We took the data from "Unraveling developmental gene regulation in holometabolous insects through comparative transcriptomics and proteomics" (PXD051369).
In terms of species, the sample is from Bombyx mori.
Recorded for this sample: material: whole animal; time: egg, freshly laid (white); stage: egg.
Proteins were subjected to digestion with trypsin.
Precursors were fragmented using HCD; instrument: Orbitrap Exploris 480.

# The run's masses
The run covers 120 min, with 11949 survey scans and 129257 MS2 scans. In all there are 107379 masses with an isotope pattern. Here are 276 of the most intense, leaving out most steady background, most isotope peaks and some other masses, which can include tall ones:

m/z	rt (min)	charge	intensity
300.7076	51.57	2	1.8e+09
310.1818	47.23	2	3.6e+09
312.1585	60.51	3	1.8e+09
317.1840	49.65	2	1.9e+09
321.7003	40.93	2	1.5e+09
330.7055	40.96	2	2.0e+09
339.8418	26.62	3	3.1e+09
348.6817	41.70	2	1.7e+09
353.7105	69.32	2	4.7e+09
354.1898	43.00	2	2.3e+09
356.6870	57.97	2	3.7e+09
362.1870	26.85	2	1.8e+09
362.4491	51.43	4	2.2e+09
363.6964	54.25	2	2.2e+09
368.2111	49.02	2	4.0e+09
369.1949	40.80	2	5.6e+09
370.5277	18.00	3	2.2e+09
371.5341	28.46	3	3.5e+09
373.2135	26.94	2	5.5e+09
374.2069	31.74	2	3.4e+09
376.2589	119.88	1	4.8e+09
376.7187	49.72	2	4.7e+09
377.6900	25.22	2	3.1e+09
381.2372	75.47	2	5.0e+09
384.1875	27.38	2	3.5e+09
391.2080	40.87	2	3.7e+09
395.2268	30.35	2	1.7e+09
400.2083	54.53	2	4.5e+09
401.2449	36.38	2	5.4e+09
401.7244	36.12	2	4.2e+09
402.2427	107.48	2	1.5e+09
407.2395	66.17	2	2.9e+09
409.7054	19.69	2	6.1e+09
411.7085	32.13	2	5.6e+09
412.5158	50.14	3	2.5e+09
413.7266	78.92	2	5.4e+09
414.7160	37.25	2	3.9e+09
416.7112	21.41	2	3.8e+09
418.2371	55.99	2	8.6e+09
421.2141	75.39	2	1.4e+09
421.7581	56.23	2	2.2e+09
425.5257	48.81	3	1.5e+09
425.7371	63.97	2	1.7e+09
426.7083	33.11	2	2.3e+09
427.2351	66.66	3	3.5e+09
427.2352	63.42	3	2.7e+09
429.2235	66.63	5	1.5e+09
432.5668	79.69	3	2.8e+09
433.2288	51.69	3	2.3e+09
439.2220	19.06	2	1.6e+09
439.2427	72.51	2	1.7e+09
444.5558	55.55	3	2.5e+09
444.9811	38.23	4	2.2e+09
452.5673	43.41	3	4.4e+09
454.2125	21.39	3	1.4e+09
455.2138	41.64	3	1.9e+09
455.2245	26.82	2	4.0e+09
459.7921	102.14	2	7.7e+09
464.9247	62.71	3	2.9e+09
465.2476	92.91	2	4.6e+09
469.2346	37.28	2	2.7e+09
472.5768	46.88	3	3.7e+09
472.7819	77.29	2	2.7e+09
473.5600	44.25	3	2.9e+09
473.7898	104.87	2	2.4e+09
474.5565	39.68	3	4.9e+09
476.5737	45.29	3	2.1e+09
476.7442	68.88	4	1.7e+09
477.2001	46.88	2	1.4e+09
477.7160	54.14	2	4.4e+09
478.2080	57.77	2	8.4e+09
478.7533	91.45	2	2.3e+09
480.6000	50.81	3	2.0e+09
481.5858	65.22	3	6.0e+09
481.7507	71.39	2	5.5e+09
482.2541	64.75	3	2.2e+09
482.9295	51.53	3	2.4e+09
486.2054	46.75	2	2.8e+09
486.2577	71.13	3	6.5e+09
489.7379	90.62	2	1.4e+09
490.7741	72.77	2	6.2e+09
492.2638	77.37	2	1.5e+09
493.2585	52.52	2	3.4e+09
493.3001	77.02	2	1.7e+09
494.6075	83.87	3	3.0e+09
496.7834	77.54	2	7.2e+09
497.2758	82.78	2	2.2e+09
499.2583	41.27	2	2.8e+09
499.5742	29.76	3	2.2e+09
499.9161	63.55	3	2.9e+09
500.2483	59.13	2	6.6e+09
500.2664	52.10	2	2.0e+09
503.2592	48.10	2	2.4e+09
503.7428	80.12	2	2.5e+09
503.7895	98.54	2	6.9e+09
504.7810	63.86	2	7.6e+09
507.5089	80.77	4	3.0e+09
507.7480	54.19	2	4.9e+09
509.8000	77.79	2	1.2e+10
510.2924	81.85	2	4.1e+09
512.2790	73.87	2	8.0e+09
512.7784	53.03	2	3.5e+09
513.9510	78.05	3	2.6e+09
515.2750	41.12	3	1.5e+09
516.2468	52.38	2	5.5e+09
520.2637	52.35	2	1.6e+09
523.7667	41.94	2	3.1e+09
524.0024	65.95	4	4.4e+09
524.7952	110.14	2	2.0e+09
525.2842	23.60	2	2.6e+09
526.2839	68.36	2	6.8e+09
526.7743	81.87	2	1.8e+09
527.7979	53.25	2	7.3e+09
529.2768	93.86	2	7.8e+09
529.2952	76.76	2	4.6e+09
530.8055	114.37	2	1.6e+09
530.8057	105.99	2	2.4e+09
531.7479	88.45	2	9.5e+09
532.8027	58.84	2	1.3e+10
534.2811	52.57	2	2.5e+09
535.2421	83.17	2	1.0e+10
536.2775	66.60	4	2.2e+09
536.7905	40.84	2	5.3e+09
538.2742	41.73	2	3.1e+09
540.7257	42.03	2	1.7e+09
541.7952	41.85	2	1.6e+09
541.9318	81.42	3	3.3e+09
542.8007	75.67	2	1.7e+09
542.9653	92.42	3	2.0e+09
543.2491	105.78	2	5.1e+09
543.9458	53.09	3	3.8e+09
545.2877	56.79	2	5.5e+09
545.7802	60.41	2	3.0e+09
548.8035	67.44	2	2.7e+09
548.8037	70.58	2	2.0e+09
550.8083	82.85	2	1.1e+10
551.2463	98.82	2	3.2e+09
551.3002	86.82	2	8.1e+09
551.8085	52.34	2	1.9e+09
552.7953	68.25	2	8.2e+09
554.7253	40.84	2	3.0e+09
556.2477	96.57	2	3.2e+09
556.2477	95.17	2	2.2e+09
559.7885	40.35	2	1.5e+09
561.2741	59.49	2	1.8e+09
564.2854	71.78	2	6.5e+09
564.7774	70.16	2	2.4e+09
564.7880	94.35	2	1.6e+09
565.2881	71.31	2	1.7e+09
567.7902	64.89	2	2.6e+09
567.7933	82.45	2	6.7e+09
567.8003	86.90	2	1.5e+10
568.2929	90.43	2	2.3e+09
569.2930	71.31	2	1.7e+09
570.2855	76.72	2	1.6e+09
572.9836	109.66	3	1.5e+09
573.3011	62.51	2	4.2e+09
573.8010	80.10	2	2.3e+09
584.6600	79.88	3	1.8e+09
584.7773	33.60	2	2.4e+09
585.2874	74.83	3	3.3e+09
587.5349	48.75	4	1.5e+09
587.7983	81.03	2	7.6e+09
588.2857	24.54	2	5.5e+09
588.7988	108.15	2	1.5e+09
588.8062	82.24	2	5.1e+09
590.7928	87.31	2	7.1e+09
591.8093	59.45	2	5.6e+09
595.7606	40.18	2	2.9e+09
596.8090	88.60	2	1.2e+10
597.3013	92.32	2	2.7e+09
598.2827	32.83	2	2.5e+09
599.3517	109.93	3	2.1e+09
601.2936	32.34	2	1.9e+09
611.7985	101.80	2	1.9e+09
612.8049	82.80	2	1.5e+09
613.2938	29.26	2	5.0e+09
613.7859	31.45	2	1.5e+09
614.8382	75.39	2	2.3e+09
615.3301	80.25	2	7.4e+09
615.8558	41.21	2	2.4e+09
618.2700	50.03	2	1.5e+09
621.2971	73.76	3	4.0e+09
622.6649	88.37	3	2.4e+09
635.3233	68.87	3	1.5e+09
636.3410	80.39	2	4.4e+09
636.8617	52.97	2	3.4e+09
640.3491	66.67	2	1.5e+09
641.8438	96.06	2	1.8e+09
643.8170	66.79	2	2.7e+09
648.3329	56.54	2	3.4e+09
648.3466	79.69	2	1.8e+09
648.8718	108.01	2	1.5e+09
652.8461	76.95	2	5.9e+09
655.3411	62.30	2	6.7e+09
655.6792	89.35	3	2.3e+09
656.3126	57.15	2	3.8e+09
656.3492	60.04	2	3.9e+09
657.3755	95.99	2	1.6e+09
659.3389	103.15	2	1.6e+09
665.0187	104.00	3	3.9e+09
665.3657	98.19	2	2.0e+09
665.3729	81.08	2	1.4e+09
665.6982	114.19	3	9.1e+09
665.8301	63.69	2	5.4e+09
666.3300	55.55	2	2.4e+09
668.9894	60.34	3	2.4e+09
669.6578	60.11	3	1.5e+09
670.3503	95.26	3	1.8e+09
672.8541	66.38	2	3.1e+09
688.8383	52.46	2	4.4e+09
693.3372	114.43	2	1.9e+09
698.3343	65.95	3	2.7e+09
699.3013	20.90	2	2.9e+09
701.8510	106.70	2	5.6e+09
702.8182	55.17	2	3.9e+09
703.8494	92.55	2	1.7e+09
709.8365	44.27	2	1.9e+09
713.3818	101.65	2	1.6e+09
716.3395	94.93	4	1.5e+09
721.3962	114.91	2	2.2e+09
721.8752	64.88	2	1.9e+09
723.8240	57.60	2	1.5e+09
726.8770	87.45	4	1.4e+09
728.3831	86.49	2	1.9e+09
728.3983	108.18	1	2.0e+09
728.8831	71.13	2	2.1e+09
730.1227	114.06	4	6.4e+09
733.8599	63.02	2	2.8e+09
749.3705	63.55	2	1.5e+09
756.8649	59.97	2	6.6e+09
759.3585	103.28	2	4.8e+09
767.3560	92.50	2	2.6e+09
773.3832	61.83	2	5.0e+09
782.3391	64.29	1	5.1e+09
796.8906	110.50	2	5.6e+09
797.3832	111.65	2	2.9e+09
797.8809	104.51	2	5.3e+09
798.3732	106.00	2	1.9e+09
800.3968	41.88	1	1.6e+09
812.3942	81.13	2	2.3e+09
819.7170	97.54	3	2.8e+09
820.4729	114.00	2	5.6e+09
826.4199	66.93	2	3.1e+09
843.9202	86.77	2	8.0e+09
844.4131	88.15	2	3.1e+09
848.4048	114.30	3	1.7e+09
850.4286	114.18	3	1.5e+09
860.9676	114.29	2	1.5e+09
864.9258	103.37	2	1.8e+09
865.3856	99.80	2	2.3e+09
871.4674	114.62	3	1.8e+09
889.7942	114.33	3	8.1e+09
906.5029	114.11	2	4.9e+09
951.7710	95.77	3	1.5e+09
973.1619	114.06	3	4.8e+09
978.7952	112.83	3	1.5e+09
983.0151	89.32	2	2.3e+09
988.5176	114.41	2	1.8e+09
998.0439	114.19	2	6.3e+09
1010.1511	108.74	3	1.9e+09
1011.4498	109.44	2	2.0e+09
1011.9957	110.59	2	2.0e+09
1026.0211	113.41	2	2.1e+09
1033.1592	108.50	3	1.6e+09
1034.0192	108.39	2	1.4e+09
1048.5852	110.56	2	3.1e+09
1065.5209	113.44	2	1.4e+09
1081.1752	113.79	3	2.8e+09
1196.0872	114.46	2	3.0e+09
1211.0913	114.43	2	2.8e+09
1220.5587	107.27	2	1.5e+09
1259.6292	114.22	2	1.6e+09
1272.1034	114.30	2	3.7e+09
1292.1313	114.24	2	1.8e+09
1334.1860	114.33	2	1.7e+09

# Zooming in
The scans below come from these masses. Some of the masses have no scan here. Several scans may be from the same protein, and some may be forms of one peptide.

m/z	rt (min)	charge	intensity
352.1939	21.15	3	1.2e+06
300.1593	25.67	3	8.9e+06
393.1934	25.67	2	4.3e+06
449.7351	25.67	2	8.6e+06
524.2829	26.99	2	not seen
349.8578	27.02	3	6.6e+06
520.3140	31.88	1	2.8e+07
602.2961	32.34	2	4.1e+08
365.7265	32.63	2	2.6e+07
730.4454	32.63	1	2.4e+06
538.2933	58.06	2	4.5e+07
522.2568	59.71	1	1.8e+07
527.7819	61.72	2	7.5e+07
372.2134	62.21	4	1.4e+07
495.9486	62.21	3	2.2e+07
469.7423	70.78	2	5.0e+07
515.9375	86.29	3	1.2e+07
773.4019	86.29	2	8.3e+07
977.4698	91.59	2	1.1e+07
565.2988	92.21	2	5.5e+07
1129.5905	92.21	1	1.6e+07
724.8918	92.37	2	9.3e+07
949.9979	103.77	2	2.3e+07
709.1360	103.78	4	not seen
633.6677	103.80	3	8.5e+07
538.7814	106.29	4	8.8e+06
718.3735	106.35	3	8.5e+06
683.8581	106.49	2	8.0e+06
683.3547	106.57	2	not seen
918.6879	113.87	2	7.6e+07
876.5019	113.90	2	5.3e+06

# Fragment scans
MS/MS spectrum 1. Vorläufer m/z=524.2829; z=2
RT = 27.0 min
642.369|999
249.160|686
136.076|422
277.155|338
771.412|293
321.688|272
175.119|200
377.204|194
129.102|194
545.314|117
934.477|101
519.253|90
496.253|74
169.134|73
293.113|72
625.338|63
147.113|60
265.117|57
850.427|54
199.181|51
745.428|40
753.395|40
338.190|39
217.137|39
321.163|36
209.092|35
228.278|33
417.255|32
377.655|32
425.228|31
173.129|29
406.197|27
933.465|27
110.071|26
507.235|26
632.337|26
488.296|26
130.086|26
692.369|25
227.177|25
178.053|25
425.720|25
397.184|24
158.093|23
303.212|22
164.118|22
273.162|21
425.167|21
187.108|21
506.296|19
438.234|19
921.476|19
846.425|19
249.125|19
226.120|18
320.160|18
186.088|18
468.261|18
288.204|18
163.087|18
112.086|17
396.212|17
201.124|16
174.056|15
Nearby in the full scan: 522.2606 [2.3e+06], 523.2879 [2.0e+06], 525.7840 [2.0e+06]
Match: LYEPGANKR
Reliability: 99%
From: Proteasome subunit alpha type (732922, Q1HQ44)
Marked peaks: immonium R-NH3 = 112.086, immonium Y = 136.076, y1-NH3 = 158.093, y1 = 175.119, int AN = 186.088, int PGA = 226.120, a2 = 249.160, int YE-CO = 265.117, y5²⁺ = 273.162, b2 = 277.155, int YE = 293.113, y2 = 303.212, y6²⁺ = 321.688, y7-H2O²⁺ = 377.204, b3 = 406.197, y3 = 417.255, y4 = 488.296, y5 = 545.314, y6-NH3 = 625.338, y6 = 642.369, y7-H2O = 753.395, y7 = 771.412, y8 = 934.477

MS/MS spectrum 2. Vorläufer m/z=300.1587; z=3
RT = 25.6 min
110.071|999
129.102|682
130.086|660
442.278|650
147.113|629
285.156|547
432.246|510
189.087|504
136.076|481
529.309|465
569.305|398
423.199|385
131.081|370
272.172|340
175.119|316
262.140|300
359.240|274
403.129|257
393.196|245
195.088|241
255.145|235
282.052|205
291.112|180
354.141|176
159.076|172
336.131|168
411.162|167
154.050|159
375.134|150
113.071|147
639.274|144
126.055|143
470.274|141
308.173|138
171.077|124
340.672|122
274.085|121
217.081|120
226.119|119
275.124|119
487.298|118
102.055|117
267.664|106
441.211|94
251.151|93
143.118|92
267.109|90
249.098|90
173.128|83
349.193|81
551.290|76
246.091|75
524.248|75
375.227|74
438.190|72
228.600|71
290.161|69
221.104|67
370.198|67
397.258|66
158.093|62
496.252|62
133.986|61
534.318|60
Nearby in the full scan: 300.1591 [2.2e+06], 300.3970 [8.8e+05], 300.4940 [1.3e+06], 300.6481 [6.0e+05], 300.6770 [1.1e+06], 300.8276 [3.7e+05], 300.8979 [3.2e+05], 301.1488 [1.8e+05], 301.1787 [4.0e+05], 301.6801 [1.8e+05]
Match: ISEHGLDK
Reliability: 99%
From: B3/B4 tRNA-binding domain-containing protein (A0A8R1WIQ6)
Marked peaks: immonium E = 102.055, immonium H = 110.071, y1-H2O = 129.102, y1-NH3 = 130.086, y1 = 147.113, a2 = 173.128, y2 = 262.140, y5²⁺ = 285.156, int HGL = 308.173, int SEH-H2O = 336.131, y6-H2O²⁺ = 340.672, int SEH = 354.141, y3 = 375.227, y7²⁺ = 393.196, int SEHG = 411.162, int HGLD = 423.199, y4 = 432.246, a5 = 496.252, b5 = 524.248, y5-H2O = 551.290, y5 = 569.305

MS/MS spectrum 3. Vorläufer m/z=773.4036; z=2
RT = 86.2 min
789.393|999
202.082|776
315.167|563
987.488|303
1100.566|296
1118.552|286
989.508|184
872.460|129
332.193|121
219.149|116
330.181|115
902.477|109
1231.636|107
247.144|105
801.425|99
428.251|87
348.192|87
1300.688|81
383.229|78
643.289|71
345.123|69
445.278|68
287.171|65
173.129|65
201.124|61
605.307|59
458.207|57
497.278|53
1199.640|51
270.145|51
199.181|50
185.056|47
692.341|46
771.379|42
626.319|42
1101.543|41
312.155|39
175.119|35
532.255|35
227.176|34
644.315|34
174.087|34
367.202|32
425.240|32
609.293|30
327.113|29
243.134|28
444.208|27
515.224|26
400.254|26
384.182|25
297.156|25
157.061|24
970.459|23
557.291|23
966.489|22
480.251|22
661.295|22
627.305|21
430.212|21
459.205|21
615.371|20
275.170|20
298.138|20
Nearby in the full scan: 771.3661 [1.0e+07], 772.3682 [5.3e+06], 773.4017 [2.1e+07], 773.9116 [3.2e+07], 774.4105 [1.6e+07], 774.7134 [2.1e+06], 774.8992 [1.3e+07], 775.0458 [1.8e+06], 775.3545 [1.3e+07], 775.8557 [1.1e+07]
Match: SNLIESIPSC(cam)IGQK
Reliability: 99%
From: B3/B4 tRNA-binding domain-containing protein (A0A8R1WIQ6)
Marked peaks: int SI-CO = 173.129, a2 = 174.087, b2-NH3 = 185.056, int LI-CO = 199.181, int SI = 201.124, b2 = 202.082, int LI = 227.176, int IE = 243.134, y2 = 275.170, a3 = 287.171, b3-H2O = 297.156, b3-NH3 = 298.138, b3 = 315.167, int PSC(cam)-H2O = 327.113, y3 = 332.193, int PSC(cam) = 345.123, a4 = 400.254, b4 = 428.251, y4 = 445.278, int IPSC(cam) = 458.207, int C(cam)IGQ = 459.205, b5 = 557.291, y5 = 605.307, b6-H2O = 626.319, b6-NH3 = 627.305, int PSC(cam)IGQ = 643.289, y6 = 692.341, y7-H2O = 771.379, y7 = 789.393, y8 = 902.477, y9 = 989.508, y10 = 1118.552, y11 = 1231.636

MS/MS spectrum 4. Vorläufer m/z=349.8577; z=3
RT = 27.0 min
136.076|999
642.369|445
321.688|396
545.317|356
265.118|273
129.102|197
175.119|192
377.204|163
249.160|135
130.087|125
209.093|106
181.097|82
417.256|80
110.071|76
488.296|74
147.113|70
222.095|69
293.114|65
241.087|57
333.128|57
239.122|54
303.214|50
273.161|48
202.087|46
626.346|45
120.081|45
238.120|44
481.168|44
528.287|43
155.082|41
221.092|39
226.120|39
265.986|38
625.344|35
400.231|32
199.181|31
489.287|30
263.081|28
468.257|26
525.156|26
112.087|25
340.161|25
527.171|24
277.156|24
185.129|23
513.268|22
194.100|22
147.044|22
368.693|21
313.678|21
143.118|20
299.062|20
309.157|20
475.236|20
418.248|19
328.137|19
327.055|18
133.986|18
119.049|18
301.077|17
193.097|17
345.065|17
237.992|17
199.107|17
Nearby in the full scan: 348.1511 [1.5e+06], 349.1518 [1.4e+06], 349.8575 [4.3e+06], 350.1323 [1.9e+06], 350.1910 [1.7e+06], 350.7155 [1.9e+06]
The same neutral mass as scan 1, in a different charge state and at about the same time. The peaks in common include that scan's y1, y2, y3, y4, y5, y5²⁺, y6 and y6²⁺.
Match: LYEPGANKR
Reliability: 99%
From: Proteasome subunit alpha type (732922, Q1HQ44)
Marked peaks: immonium R-NH3 = 112.087, immonium Y = 136.076, int PG = 155.082, y1 = 175.119, int PGA = 226.120, a2 = 249.160, int YE-CO = 265.118, y5²⁺ = 273.161, b2 = 277.156, int YE = 293.114, y2 = 303.214, y6²⁺ = 321.688, int PGAN = 340.161, y7-H2O²⁺ = 377.204, y3-NH3 = 400.231, y3 = 417.256, int PGANK = 468.257, y4 = 488.296, y5-NH3 = 528.287, y5 = 545.317, y6-NH3 = 625.344, y6 = 642.369

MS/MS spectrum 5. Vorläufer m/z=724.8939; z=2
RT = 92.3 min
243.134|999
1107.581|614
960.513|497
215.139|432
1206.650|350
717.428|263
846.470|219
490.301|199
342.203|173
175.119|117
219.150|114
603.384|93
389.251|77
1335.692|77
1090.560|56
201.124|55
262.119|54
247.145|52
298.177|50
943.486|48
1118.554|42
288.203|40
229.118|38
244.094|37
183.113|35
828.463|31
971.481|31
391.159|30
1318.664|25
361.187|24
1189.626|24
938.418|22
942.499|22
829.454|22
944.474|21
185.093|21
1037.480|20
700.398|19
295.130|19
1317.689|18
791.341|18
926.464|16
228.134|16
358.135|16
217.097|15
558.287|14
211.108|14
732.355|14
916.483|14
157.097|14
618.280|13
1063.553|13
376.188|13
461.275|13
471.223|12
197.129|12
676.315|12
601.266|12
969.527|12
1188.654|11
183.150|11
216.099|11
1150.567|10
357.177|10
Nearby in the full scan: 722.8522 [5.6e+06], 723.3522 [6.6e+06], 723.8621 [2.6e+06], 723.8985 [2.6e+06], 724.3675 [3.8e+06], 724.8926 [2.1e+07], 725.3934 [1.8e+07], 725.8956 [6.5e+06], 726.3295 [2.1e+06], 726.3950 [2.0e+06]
Match: IEVFNENITTLR
Reliability: 99%
From: B3/B4 tRNA-binding domain-containing protein (A0A8R1WIQ6)
Marked peaks: y1 = 175.119, int EV-CO = 201.124, int EV-H2O = 211.108, a2 = 215.139, int NE-CO = 216.099, int VF-CO = 219.150, int NI = 228.134, int EV = 229.118, b2 = 243.134, int NE = 244.094, int VF = 247.145, int FN = 262.119, y2 = 288.203, b3 = 342.203, int ENI = 357.177, int NEN = 358.135, int VFN = 361.187, int EVF = 376.188, y3 = 389.251, int FNE = 391.159, int NENI = 471.223, y4 = 490.301, y5 = 603.384, y6-NH3 = 700.398, y6 = 717.428, b6 = 732.355, y7-H2O = 828.463, y7 = 846.470, y8-H2O = 942.499, y8-NH3 = 943.486, y8 = 960.513, y9-NH3 = 1090.560, y9 = 1107.581, y10-NH3 = 1189.626, y10 = 1206.650, y11-H2O = 1317.689, y11-NH3 = 1318.664, y11 = 1335.692

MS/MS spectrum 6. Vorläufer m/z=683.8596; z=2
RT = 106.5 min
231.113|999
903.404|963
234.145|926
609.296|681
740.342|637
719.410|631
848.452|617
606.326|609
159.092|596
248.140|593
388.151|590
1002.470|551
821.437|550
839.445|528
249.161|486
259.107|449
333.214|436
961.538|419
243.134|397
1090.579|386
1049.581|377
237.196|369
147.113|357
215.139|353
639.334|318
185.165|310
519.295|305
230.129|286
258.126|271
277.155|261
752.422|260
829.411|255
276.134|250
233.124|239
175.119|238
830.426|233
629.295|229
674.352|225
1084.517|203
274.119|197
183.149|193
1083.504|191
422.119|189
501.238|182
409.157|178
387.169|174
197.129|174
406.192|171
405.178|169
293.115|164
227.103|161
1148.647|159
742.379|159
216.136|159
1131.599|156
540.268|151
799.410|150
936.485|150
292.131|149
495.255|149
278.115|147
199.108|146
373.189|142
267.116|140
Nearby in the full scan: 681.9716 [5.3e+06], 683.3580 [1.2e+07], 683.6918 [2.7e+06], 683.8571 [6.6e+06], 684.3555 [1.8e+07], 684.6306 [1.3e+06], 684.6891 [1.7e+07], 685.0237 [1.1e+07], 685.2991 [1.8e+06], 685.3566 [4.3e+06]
Match: QFELELSWVSK with an M+1 precursor
Reliability: 99%
From: Proteasome subunit alpha type (732922, Q1HQ44)
Marked peaks: y1 = 147.113, immonium W = 159.092, int EL-CO = 215.139, y2-H2O = 216.136, y2 = 234.145, int EL = 243.134, a2 = 248.140, b2-H2O = 258.126, b2-NH3 = 259.107, int SW = 274.119, b2 = 276.134, y3 = 333.214, int SWV = 373.189, b3-H2O = 387.169, b3-NH3 = 388.151, b3 = 405.178, b4-NH3 = 501.238, y4 = 519.295, y5 = 606.326, b5-H2O = 629.295, precursor-H2O²⁺ = 674.352, y6 = 719.410, b6-H2O = 742.379, b7-H2O = 829.411, y7 = 848.452, y8 = 961.538, y9 = 1090.579

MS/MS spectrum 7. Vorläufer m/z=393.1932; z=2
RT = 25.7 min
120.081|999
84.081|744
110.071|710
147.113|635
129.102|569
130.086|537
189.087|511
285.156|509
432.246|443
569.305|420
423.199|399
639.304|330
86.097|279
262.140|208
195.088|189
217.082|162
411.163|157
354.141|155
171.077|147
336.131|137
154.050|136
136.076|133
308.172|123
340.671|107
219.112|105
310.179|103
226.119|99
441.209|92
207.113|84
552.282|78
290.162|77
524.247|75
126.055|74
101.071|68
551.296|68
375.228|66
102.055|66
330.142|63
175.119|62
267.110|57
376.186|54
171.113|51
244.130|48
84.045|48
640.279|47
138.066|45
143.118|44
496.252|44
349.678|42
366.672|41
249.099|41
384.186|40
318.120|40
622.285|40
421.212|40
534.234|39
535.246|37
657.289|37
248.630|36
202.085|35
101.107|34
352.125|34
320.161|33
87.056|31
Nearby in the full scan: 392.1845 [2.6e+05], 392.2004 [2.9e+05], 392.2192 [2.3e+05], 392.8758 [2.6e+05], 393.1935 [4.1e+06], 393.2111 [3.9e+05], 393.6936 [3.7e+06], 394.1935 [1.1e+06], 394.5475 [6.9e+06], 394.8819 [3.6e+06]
Against scan 2, this peptide measures about 113.08 Da lighter. The two peak together, so the shorter may have broken off the longer in the ion source. The peaks in common include scan 2's y1, y2, y3, y4, y5 and y5²⁺. Shifted by that mass: scan 2's b5 to 411.163 (b4 here).
Match: SEHGLDK
Reliability: 99%
From: B3/B4 tRNA-binding domain-containing protein (A0A8R1WIQ6)
Marked peaks: immonium E-H2O = 84.045, immonium K-NH3 = 84.081, immonium L/I = 86.097, immonium K = 101.107, immonium E = 102.055, immonium H = 110.071, y1-H2O = 129.102, y1-NH3 = 130.086, int GL-CO = 143.118, y1 = 147.113, int GL = 171.113, a2 = 189.087, int HG = 195.088, b2 = 217.082, y2-H2O = 244.130, int EH-H2O = 249.099, y2 = 262.140, int EH = 267.110, y5²⁺ = 285.156, int HGL = 308.172, b3-H2O = 336.131, y6-H2O²⁺ = 340.671, y6²⁺ = 349.678, b3 = 354.141, y3 = 375.228, precursor-H2O²⁺ = 384.186, b4 = 411.163, int HGLD = 423.199, y4 = 432.246, a5 = 496.252, b5 = 524.247, y5-H2O = 551.296, y5-NH3 = 552.282, y5 = 569.305

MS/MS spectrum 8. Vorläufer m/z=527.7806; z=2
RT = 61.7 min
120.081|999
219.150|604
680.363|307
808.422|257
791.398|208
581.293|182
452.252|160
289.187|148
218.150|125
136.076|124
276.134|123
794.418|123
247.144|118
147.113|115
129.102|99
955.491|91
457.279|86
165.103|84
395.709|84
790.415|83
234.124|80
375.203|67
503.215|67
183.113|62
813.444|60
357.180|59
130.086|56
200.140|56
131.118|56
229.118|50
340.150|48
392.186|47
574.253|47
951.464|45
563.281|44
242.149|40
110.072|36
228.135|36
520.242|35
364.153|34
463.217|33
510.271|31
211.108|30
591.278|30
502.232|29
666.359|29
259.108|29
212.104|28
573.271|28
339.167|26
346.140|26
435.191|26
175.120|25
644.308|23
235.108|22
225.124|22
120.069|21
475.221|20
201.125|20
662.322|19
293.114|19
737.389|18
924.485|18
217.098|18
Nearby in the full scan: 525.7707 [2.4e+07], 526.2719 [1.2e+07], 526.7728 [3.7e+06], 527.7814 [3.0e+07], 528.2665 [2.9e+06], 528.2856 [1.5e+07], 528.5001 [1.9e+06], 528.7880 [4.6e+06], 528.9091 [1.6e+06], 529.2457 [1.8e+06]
Match: VFQVEYAAK
Reliability: 99%
From: Proteasome subunit alpha type (732922, Q1HQ44)
Marked peaks: immonium F = 120.081, y1-H2O = 129.102, y1-NH3 = 130.086, immonium Y = 136.076, y1 = 147.113, y2-H2O = 200.140, y2-NH3 = 201.125, int VE-H2O = 211.108, y2 = 218.150, a2 = 219.150, int QV = 228.135, int VE = 229.118, int YA = 235.108, b2 = 247.144, int FQ = 276.134, y3 = 289.187, int EY = 293.114, int EYA-H2O = 346.140, int EYA = 364.153, b3 = 375.203, y7-H2O²⁺ = 395.709, int EYAA = 435.191, y4 = 452.252, int VEYA = 463.217, int QVEY = 520.242, y5-H2O = 563.281, y5 = 581.293, y6 = 680.363, y7-H2O = 790.415, y7-NH3 = 791.398, y7 = 808.422, y8 = 955.491

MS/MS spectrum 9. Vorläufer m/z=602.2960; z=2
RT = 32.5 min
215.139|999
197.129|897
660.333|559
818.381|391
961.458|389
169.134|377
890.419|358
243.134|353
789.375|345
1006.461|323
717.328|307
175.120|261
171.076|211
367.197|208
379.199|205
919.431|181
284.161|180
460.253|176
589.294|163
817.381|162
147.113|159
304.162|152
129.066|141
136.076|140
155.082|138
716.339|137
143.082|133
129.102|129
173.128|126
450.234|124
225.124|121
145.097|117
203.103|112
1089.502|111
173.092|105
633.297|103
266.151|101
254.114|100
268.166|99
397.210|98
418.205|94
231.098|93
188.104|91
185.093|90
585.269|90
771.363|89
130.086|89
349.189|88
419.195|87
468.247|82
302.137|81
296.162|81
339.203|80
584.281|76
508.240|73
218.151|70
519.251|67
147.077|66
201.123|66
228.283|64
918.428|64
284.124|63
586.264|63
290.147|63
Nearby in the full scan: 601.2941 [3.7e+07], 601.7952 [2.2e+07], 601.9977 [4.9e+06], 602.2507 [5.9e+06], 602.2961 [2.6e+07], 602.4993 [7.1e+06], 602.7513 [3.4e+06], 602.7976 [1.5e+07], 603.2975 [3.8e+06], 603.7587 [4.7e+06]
Match: ELATEAENQAK
Reliability: 99%
From: Proteasome subunit alpha type (732922, Q1HQ44)
Marked peaks: y1-H2O = 129.102, y1-NH3 = 130.086, y1 = 147.113, y2-NH3 = 201.123, a2 = 215.139, y2 = 218.151, b2-H2O = 225.124, b2 = 243.134, int ATE-H2O = 284.124, b3-H2O = 296.162, int ATE = 302.137, b4-H2O = 397.210, y4 = 460.253, y5 = 589.294, y6 = 660.333, y7-H2O = 771.363, y7 = 789.375, y8 = 890.419, y9 = 961.458

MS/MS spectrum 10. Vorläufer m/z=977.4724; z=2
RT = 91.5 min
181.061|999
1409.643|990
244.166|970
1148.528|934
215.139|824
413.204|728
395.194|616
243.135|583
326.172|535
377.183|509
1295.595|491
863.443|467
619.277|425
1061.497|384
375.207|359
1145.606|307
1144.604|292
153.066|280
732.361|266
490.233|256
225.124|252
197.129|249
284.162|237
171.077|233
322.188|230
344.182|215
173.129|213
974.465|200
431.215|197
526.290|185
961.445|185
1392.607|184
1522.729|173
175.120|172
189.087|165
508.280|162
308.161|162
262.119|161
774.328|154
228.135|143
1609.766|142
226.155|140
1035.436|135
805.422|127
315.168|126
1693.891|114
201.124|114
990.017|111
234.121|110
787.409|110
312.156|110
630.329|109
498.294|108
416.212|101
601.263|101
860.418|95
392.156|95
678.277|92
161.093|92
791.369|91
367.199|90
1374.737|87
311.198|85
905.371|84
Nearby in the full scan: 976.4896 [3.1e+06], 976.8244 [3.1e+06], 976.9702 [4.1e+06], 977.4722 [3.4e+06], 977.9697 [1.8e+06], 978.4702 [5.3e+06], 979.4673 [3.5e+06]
Match: ELTSINFSSNQIEDMPK with an M+1 precursor
Reliability: 99%
From: B3/B4 tRNA-binding domain-containing protein (A0A8R1WIQ6)
Marked peaks: int TS-CO = 161.093, int TS-H2O = 171.077, int SI-CO = 173.129, int TS = 189.087, int SI = 201.124, a2 = 215.139, b2-H2O = 225.124, y2-H2O = 226.155, int IN = 228.135, b2 = 243.135, y2 = 244.166, int NF = 262.119, int SIN = 315.168, b3-H2O = 326.172, b3 = 344.182, y3 = 375.207, b4-H2O = 413.204, int TSIN = 416.212, b4 = 431.215, y4 = 490.233, b5-H2O = 526.290, y5-H2O = 601.263, y5 = 619.277, y6 = 732.361, b7-H2O = 787.409, y7 = 860.418, y8 = 974.465, y9 = 1061.497, y10 = 1148.528, y11 = 1295.595, y12-NH3 = 1392.607, y12 = 1409.643, y13 = 1522.729, y14 = 1609.766

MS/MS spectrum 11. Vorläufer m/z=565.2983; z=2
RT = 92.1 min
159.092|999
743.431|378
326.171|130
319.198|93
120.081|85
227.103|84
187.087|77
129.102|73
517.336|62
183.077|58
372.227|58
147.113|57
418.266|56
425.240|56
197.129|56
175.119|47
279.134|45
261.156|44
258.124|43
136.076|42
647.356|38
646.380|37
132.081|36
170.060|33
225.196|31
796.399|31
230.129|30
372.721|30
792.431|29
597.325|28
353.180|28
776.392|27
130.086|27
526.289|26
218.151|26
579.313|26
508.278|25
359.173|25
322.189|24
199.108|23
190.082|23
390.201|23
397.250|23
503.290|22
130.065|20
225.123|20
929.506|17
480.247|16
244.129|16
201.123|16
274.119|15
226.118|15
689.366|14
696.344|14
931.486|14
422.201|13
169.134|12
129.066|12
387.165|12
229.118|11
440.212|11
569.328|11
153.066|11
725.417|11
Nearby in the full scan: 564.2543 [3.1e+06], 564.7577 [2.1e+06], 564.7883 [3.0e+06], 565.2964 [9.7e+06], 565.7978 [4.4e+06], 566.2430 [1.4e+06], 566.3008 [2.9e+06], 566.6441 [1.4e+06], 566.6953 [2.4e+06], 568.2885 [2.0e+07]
Match: (ac)-SAWPEVVTAK
Reliability: 99%
From: B3/B4 tRNA-binding domain-containing protein (A0A8R1WIQ6)
Marked peaks: y1-H2O = 129.102, y1-NH3 = 130.086, y1 = 147.113, immonium W = 159.092, b2-H2O = 183.077, int PE-CO = 199.108, y2-NH3 = 201.123, y2 = 218.151, int PE = 227.103, int EV = 229.118, int AW-CO = 230.129, int AW = 258.124, y3 = 319.198, int PEV = 326.171, a3 = 359.173, b3 = 387.165, y4 = 418.266, int PEVV = 425.240, y5 = 517.336, int PEVVT = 526.289, int PEVVTA = 597.325, y6 = 646.380, y7-H2O = 725.417, y7 = 743.431, y8 = 929.506

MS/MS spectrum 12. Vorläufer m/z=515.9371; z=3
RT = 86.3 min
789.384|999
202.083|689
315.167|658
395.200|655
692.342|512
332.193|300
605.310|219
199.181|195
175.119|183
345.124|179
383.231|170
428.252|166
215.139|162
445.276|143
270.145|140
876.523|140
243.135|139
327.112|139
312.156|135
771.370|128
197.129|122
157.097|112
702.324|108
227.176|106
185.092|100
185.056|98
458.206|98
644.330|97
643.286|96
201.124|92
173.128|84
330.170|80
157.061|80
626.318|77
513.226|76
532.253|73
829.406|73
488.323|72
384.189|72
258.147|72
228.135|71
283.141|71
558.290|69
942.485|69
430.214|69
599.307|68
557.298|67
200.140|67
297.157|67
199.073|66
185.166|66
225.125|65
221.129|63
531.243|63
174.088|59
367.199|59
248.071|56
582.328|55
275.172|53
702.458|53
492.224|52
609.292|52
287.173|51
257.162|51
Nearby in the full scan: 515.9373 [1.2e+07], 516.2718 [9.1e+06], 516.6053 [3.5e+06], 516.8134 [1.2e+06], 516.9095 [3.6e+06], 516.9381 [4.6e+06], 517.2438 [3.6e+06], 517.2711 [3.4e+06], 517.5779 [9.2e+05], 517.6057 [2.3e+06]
The same neutral mass as scan 3, in a different charge state and at about the same time. The peaks in common include scan 3's b3, b4, b5, y2, y3, y4, y5 and y6.
Match: SNLIESIPSC(cam)IGQK
Reliability: 99%
From: B3/B4 tRNA-binding domain-containing protein (A0A8R1WIQ6)
Marked peaks: int PS-CO = 157.097, int SI-CO = 173.128, a2 = 174.088, b2-NH3 = 185.056, int PS = 185.092, int LI-CO = 199.181, int NL-CO = 200.140, int SI = 201.124, b2 = 202.083, int IE-CO = 215.139, int IE-H2O = 225.125, int LI = 227.176, int NL = 228.135, int IE = 243.135, int SC(cam) = 248.071, y2-H2O = 257.162, y2-NH3 = 258.147, y2 = 275.172, a3 = 287.173, b3-H2O = 297.157, int IES-H2O = 312.156, b3 = 315.167, int PSC(cam)-H2O = 327.112, int IES = 330.170, y3 = 332.193, int PSC(cam) = 345.124, y7²⁺ = 395.200, b4 = 428.252, y4 = 445.276, int IPSC(cam) = 458.206, b5 = 557.298, y5 = 605.310, b6-H2O = 626.318, int PSC(cam)IGQ = 643.286, b6 = 644.330, y6 = 692.342

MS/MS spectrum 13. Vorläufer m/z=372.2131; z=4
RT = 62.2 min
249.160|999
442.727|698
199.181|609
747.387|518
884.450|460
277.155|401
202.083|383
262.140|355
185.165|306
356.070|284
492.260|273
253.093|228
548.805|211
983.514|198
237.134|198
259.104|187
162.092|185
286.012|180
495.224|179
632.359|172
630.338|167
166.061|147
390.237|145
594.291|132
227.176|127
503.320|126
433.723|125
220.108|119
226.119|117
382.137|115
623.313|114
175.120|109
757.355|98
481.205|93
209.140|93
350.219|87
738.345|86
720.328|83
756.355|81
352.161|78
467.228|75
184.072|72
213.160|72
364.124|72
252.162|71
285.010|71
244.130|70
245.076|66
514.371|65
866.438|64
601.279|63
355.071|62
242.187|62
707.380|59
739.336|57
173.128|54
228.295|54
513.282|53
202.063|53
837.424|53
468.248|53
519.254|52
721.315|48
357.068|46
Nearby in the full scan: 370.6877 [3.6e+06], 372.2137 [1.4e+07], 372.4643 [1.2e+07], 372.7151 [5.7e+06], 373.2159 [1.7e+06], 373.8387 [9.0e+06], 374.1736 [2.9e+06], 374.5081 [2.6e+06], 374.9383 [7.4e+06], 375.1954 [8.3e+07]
Match: IIYLVHDELKDK
Reliability: 99%
From: Proteasome subunit alpha type (732922, Q1HQ44)
Marked peaks: int LV-CO = 185.165, a2 = 199.181, int VH-CO = 209.140, int LV = 213.160, b2 = 227.176, int VH = 237.134, int LK = 242.187, y2-H2O = 244.130, int DE = 245.076, int IY-CO = 249.160, y4²⁺ = 252.162, int HD = 253.093, y2 = 262.140, int IY = 277.155, int LVH = 350.219, int VHD = 352.161, int HDE-H2O = 364.124, int HDE = 382.137, b3 = 390.237, y7-H2O²⁺ = 433.723, y7²⁺ = 442.727, int VHDE = 481.205, b8²⁺ = 492.260, b4 = 503.320, int YLVH = 513.282, b9²⁺ = 548.805, y10²⁺ = 630.338, y5 = 632.359, y6 = 747.387, y7-H2O = 866.438, y7 = 884.450, b8 = 983.514

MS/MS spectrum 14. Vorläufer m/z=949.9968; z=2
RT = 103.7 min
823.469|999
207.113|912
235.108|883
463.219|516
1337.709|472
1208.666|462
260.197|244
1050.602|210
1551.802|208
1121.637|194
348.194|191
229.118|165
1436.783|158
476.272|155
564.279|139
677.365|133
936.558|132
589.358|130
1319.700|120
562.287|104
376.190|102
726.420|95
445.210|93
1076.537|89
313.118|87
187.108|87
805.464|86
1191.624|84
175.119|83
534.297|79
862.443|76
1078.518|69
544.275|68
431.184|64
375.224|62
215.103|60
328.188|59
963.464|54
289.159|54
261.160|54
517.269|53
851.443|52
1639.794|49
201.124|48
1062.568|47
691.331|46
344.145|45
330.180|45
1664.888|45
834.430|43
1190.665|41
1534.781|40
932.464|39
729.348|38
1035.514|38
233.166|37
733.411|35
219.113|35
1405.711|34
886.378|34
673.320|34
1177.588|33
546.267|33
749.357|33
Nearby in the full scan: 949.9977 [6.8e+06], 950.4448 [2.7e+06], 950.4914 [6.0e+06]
Match: SFLDVESANLPHLTDLK
Reliability: 99%
From: B3/B4 tRNA-binding domain-containing protein (A0A8R1WIQ6)
Marked peaks: int DV-CO = 187.108, int LD-CO = 201.124, a2 = 207.113, int DV = 215.103, int LD = 229.118, int FL-CO = 233.166, b2 = 235.108, y2 = 260.197, int FL = 261.160, int LDV = 328.188, b3-H2O = 330.180, int DVE = 344.145, b3 = 348.194, y3 = 375.224, int FLD = 376.190, b4-H2O = 445.210, b4 = 463.219, y4 = 476.272, a5 = 534.297, b5-H2O = 544.275, b5 = 562.287, int PHLTD = 564.279, y5 = 589.358, b6-H2O = 673.320, int PHLTDL = 677.365, b6 = 691.331, y6 = 726.420, y7-H2O = 805.464, y7 = 823.469, y8 = 936.558, y9 = 1050.602, b10 = 1076.537, y10 = 1121.637, y11-H2O = 1190.665, y11-NH3 = 1191.624, y11 = 1208.666, y12-H2O = 1319.700, y12 = 1337.709, b13-H2O = 1405.711, y13 = 1436.783, y14-NH3 = 1534.781, y14 = 1551.802, b15 = 1639.794, y15 = 1664.888

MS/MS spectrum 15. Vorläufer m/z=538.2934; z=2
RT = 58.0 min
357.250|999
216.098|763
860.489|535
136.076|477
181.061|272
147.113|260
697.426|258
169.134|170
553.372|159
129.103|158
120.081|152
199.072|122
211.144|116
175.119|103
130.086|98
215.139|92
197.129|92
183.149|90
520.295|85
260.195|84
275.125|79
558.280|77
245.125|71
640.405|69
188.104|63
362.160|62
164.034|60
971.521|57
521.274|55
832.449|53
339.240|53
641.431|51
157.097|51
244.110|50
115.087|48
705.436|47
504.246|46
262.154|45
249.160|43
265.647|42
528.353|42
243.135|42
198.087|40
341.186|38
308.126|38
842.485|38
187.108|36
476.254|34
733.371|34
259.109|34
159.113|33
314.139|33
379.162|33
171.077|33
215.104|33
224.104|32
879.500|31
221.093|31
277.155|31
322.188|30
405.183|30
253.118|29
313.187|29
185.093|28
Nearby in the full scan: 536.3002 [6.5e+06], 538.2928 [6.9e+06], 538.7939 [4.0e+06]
Match: SQYGSPVPLK
Reliability: 99%
From: Proteasome subunit alpha type (732922, Q1HQ44)
Marked peaks: y1-H2O = 129.103, y1-NH3 = 130.086, immonium Y = 136.076, y1 = 147.113, int SP-CO = 157.097, int PV-CO = 169.134, int PL-CO = 183.149, int SP = 185.093, a2 = 188.104, int PV = 197.129, b2-H2O = 198.087, b2-NH3 = 199.072, int PL = 211.144, b2 = 216.098, int YG = 221.093, y2 = 260.195, int YGS = 308.126, y3-H2O = 339.240, y3 = 357.250, b3 = 379.162, y5 = 553.372, y6 = 640.405, y7 = 697.426, y8-H2O = 842.485, y8 = 860.489, y9-NH3 = 971.521

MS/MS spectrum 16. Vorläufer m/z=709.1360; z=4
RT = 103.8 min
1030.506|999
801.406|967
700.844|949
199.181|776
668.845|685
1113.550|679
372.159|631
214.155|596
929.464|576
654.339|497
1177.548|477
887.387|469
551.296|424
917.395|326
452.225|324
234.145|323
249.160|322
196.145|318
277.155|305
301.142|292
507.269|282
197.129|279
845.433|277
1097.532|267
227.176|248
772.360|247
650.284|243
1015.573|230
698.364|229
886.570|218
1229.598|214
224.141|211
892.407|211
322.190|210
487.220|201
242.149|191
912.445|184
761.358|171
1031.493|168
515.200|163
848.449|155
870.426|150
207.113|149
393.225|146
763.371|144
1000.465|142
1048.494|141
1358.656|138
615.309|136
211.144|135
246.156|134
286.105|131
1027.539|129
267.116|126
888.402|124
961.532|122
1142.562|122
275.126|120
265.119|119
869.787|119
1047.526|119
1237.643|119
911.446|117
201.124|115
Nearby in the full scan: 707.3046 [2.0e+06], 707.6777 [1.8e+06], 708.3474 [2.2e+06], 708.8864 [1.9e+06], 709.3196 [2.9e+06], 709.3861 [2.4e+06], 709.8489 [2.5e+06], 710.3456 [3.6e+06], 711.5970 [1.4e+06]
Match: IIYLVHDELKDKQFELELSWVSK with an M+1 precursor
Reliability: 80%
Also possible: anything else, probability 20%
From: Proteasome subunit alpha type (732922, Q1HQ44), if the peptide is right
Marked peaks: a2 = 199.181, b2 = 227.176, y2 = 234.145, y7 = 848.449, y8 = 961.532, y17²⁺ = 1047.526, y10 = 1237.643

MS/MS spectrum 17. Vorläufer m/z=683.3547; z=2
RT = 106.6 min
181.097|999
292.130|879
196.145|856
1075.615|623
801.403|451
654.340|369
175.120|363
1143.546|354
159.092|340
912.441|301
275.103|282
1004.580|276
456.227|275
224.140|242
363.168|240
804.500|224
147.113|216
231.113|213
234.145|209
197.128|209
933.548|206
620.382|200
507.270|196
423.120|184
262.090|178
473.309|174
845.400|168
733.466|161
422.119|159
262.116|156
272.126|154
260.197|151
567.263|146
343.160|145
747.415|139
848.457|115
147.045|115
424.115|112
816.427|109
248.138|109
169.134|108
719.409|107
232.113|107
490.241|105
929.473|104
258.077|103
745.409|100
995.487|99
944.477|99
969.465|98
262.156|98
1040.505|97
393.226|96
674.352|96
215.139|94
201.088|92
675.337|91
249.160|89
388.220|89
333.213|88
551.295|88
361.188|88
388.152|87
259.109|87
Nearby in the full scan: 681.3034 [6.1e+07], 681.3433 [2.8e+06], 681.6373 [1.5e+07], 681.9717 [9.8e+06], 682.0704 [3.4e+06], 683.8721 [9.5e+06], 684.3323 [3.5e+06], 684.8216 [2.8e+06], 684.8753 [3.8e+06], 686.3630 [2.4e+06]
Match: QFELELSWVSK
Reliability: 55%
Also possible: anything else, probability 45%
From: Proteasome subunit alpha type (732922, Q1HQ44), if the peptide is right
Marked peaks: y1 = 147.113, immonium W = 159.092, y2 = 234.145, a2 = 248.138, b2-NH3 = 259.109, y3 = 333.213, b3-NH3 = 388.152, precursor-H2O²⁺ = 674.352, y6 = 719.409, y7 = 848.457

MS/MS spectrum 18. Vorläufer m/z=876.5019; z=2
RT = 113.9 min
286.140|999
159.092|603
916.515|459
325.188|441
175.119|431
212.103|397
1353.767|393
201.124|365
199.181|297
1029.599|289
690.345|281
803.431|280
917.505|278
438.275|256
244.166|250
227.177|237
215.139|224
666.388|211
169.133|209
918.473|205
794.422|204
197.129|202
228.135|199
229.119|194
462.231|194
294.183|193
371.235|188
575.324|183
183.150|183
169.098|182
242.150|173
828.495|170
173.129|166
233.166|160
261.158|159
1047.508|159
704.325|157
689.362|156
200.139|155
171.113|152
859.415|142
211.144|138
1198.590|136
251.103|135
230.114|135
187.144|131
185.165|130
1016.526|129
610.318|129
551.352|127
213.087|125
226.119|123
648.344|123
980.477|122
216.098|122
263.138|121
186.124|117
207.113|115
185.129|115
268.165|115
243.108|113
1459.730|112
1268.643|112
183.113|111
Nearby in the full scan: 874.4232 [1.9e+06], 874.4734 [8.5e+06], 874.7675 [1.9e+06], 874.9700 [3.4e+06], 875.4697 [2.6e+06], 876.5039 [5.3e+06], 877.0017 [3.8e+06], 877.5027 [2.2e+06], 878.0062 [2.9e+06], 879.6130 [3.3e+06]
Match: IGDLPNLIIIDISNNK
Reliability: 99%
From: B3/B4 tRNA-binding domain-containing protein (A0A8R1WIQ6)
Marked peaks: b2 = 171.113, y2 = 261.158, b3 = 286.140, int LPN = 325.188, int LPNL = 438.275, y4 = 462.231, y5 = 575.324, b6 = 610.318, y6 = 690.345, y7 = 803.431, y8 = 916.515, y9 = 1029.599, y12 = 1353.767

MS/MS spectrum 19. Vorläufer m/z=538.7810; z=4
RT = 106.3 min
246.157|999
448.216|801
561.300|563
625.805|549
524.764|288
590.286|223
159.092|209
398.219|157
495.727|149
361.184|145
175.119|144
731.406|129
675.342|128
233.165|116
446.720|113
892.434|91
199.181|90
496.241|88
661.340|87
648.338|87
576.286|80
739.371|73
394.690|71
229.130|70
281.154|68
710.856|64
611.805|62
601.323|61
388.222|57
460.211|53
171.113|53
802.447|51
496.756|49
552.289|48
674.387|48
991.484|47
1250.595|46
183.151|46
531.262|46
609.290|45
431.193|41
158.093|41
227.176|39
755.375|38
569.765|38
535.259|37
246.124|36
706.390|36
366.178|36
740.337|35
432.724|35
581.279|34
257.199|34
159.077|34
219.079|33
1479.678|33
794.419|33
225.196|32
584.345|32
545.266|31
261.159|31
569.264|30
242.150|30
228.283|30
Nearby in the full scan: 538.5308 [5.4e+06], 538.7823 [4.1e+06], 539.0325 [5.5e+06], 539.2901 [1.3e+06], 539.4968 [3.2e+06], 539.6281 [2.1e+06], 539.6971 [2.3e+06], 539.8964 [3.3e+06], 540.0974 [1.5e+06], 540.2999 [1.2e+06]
Match: IFHIDEHVGMAVAGLISDAR with an M+1 precursor
Reliability: 99%
From: Proteasome subunit alpha type (732922, Q1HQ44)
Marked peaks: y1-NH3 = 158.093, int AV = 171.113, y1 = 175.119, int LI-CO = 199.181, int LI = 227.176, y2-NH3 = 229.130, a2 = 233.165, int AVA = 242.150, y2 = 246.157, b2 = 261.159, y5²⁺ = 281.154, y3 = 361.184, int HID = 366.178, b3 = 398.219, y4-NH3 = 431.193, b7²⁺ = 446.720, y4 = 448.216, b9²⁺ = 524.764, y5 = 561.300, b10-H2O²⁺ = 581.279, b10²⁺ = 590.286, b11²⁺ = 625.805, y6 = 674.387, b12²⁺ = 675.342, b13²⁺ = 710.856, y7 = 731.406, b14²⁺ = 739.371, b6 = 755.375, y8 = 802.447, b7 = 892.434, b11 = 1250.595

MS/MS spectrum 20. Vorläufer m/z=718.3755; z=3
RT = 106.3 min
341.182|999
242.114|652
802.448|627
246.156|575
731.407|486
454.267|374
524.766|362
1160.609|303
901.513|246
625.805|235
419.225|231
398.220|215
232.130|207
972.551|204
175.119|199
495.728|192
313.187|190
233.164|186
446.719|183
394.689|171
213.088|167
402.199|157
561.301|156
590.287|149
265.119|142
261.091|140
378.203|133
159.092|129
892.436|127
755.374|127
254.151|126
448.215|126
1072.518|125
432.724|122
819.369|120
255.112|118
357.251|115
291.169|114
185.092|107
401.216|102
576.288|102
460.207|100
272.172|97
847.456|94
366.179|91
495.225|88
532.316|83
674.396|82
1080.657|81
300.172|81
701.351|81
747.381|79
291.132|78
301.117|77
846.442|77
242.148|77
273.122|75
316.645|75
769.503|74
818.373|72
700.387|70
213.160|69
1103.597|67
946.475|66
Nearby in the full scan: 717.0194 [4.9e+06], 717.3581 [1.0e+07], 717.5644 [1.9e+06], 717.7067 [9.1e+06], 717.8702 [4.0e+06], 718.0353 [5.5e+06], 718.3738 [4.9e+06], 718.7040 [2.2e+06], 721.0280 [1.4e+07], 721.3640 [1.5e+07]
Match: IFHIDEHVGMAVAGLISDAR with an M+2 precursor
Reliability: 99%
From: Proteasome subunit alpha type (732922, Q1HQ44)
Marked peaks: y1 = 175.119, a2 = 233.164, y2 = 246.156, int HID = 366.179, b3 = 398.220, b7²⁺ = 446.719, y4 = 448.215, int HIDE = 495.225, b9²⁺ = 524.766, y5 = 561.301, b10²⁺ = 590.287, b11²⁺ = 625.805, y7 = 731.407, b6 = 755.374, y8 = 802.448, b7 = 892.436, y9 = 901.513, y10 = 972.551, y11 = 1103.597, y12 = 1160.609

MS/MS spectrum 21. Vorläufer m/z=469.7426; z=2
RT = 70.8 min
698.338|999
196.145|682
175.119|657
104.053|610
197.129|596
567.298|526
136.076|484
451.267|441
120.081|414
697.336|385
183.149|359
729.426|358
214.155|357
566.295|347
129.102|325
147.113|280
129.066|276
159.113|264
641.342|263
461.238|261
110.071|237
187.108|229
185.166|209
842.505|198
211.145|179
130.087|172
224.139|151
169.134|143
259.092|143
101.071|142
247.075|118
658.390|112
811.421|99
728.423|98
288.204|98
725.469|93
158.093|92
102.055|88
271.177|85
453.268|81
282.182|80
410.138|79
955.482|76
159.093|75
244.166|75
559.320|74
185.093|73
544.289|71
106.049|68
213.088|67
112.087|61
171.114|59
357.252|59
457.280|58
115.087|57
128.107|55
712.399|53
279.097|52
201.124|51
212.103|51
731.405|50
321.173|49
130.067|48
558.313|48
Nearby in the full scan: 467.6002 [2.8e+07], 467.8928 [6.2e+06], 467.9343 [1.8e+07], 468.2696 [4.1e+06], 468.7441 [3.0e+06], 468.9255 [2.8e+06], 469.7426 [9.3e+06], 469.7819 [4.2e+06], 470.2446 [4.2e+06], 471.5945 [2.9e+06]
Match: QIMDYIR
Reliability: 99%
From: B3/B4 tRNA-binding domain-containing protein (A0A8R1WIQ6)
Marked peaks: a1 = 101.071, immonium M = 104.053, immonium R-NH3 = 112.087, immonium Y = 136.076, y1-NH3 = 158.093, y1 = 175.119, a2 = 214.155, b2-H2O = 224.139, y2-NH3 = 271.177, y2 = 288.204, int MDY = 410.138, y3 = 451.267, y4 = 566.295, y5 = 697.336

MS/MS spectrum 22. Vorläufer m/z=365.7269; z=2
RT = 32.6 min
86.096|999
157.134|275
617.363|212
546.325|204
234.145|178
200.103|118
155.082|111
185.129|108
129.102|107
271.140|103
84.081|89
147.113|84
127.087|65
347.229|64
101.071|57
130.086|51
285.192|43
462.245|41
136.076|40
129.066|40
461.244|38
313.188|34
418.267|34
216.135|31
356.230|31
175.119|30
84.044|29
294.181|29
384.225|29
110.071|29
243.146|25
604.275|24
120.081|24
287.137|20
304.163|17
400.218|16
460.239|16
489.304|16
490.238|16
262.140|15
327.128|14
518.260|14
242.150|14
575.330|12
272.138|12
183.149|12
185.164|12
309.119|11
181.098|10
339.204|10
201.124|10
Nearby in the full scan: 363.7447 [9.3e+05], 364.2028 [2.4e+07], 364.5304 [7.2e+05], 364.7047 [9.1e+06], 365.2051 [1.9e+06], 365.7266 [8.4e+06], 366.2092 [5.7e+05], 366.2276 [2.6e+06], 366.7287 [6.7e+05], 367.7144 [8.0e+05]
Match: LAGAAISK
Reliability: 99%
From: B3/B4 tRNA-binding domain-containing protein (A0A8R1WIQ6)
Marked peaks: immonium K-NH3 = 84.081, immonium L/I = 86.096, int AG-CO = 101.071, int AG = 129.066, y1-H2O = 129.102, y1-NH3 = 130.086, y1 = 147.113, a2 = 157.134, b2 = 185.129, int AGA = 200.103, y4-NH3²⁺ = 201.124, y2-H2O = 216.135, y2 = 234.145, b3 = 242.150, int AGAA = 271.140, a4 = 285.192, b4 = 313.188, y3 = 347.229, a5 = 356.230, b5 = 384.225, y4 = 418.267, y5 = 489.304, y6 = 546.325, y7 = 617.363

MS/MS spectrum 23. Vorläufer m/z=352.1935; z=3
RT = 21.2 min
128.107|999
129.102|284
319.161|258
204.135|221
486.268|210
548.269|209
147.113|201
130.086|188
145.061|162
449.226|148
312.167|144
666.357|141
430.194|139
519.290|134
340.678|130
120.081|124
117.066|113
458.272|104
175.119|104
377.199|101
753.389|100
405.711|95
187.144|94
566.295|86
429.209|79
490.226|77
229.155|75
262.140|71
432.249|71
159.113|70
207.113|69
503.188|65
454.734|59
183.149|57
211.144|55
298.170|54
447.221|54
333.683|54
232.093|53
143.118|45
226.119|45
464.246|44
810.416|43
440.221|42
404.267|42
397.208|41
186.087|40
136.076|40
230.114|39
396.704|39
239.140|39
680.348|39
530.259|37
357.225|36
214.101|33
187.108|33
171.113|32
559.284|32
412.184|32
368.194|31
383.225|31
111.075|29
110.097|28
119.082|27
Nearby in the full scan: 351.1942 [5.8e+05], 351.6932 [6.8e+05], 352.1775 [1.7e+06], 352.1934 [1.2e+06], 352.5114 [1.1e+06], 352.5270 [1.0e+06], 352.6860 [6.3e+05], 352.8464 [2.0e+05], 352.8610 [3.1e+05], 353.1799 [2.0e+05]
Relative to scan 2, the neutral mass is about 156.10 Da heavier. Recurring here: that scan's y1, y2 and y4. Moved by the same mass: that scan's b5 to 680.348 (b6 here).
Match: RISEHGLDK
Reliability: 99%
From: B3/B4 tRNA-binding domain-containing protein (A0A8R1WIQ6)
Marked peaks: y1-H2O = 129.102, y1-NH3 = 130.086, y1 = 147.113, y2 = 262.140, b5²⁺ = 312.167, b6²⁺ = 340.678, b3 = 357.225, y4 = 432.249, b8²⁺ = 454.734, a4 = 458.272, b4 = 486.268, b6 = 680.348

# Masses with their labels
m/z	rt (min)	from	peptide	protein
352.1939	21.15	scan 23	RISEHGLDK	B3/B4 tRNA-binding domain-containing protein (A0A8R1WIQ6)
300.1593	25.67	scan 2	ISEHGLDK	B3/B4 tRNA-binding domain-containing protein (A0A8R1WIQ6)
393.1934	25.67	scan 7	SEHGLDK	B3/B4 tRNA-binding domain-containing protein (A0A8R1WIQ6)
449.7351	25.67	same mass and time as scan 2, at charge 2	ISEHGLDK	B3/B4 tRNA-binding domain-containing protein (A0A8R1WIQ6)
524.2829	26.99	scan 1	LYEPGANKR	Proteasome subunit alpha type (Q1HQ44)
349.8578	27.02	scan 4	LYEPGANKR	Proteasome subunit alpha type (Q1HQ44)
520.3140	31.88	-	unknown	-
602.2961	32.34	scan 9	ELATEAENQAK	Proteasome subunit alpha type (Q1HQ44)
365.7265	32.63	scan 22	LAGAAISK	B3/B4 tRNA-binding domain-containing protein (A0A8R1WIQ6)
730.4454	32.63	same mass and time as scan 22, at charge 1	LAGAAISK	B3/B4 tRNA-binding domain-containing protein (A0A8R1WIQ6)
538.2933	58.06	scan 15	SQYGSPVPLK	Proteasome subunit alpha type (Q1HQ44)
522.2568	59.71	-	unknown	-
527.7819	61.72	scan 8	VFQVEYAAK	Proteasome subunit alpha type (Q1HQ44)
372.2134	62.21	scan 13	IIYLVHDELKDK	Proteasome subunit alpha type (Q1HQ44)
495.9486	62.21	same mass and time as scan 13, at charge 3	IIYLVHDELKDK	Proteasome subunit alpha type (Q1HQ44)
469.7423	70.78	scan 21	QIMDYIR	B3/B4 tRNA-binding domain-containing protein (A0A8R1WIQ6)
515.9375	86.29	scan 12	SNLIESIPSC(cam)IGQK	B3/B4 tRNA-binding domain-containing protein (A0A8R1WIQ6)
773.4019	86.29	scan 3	SNLIESIPSC(cam)IGQK	B3/B4 tRNA-binding domain-containing protein (A0A8R1WIQ6)
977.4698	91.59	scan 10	ELTSINFSSNQIEDMPK with an M+1 precursor	B3/B4 tRNA-binding domain-containing protein (A0A8R1WIQ6)
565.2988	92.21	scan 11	(ac)-SAWPEVVTAK	B3/B4 tRNA-binding domain-containing protein (A0A8R1WIQ6)
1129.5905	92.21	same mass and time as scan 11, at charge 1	(ac)-SAWPEVVTAK	B3/B4 tRNA-binding domain-containing protein (A0A8R1WIQ6)
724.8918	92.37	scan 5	IEVFNENITTLR	B3/B4 tRNA-binding domain-containing protein (A0A8R1WIQ6)
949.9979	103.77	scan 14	SFLDVESANLPHLTDLK	B3/B4 tRNA-binding domain-containing protein (A0A8R1WIQ6)
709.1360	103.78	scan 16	IIYLVHDELKDKQFELELSWVSK with an M+1 precursor (uncertain)	Proteasome subunit alpha type (Q1HQ44), if the peptide is right
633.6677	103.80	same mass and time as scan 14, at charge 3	SFLDVESANLPHLTDLK	B3/B4 tRNA-binding domain-containing protein (A0A8R1WIQ6)
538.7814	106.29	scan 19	IFHIDEHVGMAVAGLISDAR with an M+1 precursor	Proteasome subunit alpha type (Q1HQ44)
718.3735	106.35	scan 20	IFHIDEHVGMAVAGLISDAR with an M+2 precursor	Proteasome subunit alpha type (Q1HQ44)
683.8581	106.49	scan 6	QFELELSWVSK with an M+1 precursor	Proteasome subunit alpha type (Q1HQ44)
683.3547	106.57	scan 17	QFELELSWVSK (uncertain)	Proteasome subunit alpha type (Q1HQ44), if the peptide is right
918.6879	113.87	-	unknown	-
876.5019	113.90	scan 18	IGDLPNLIIIDISNNK	B3/B4 tRNA-binding domain-containing protein (A0A8R1WIQ6)

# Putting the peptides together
- Scans 1, 4, 6, 8, 9, 13, 15, 19 and 20: 7 peptides of Proteasome subunit alpha type (732922, Q1HQ44). These scans cover residues 21-29, 58-86, 101-110, 197-219 and 231-241 of its 255 residues. Scans 16 and 17 may belong here too.
- Scans 2, 3, 5, 7, 10, 11, 12, 14, 18, 21, 22 and 23: 11 peptides of B3/B4 tRNA-binding domain-containing protein (A0A8R1WIQ6). These scans cover residues 2-11, 20-36, 77-88, 112-144, 147-163, 166-179 and 232-238 of its 525 residues.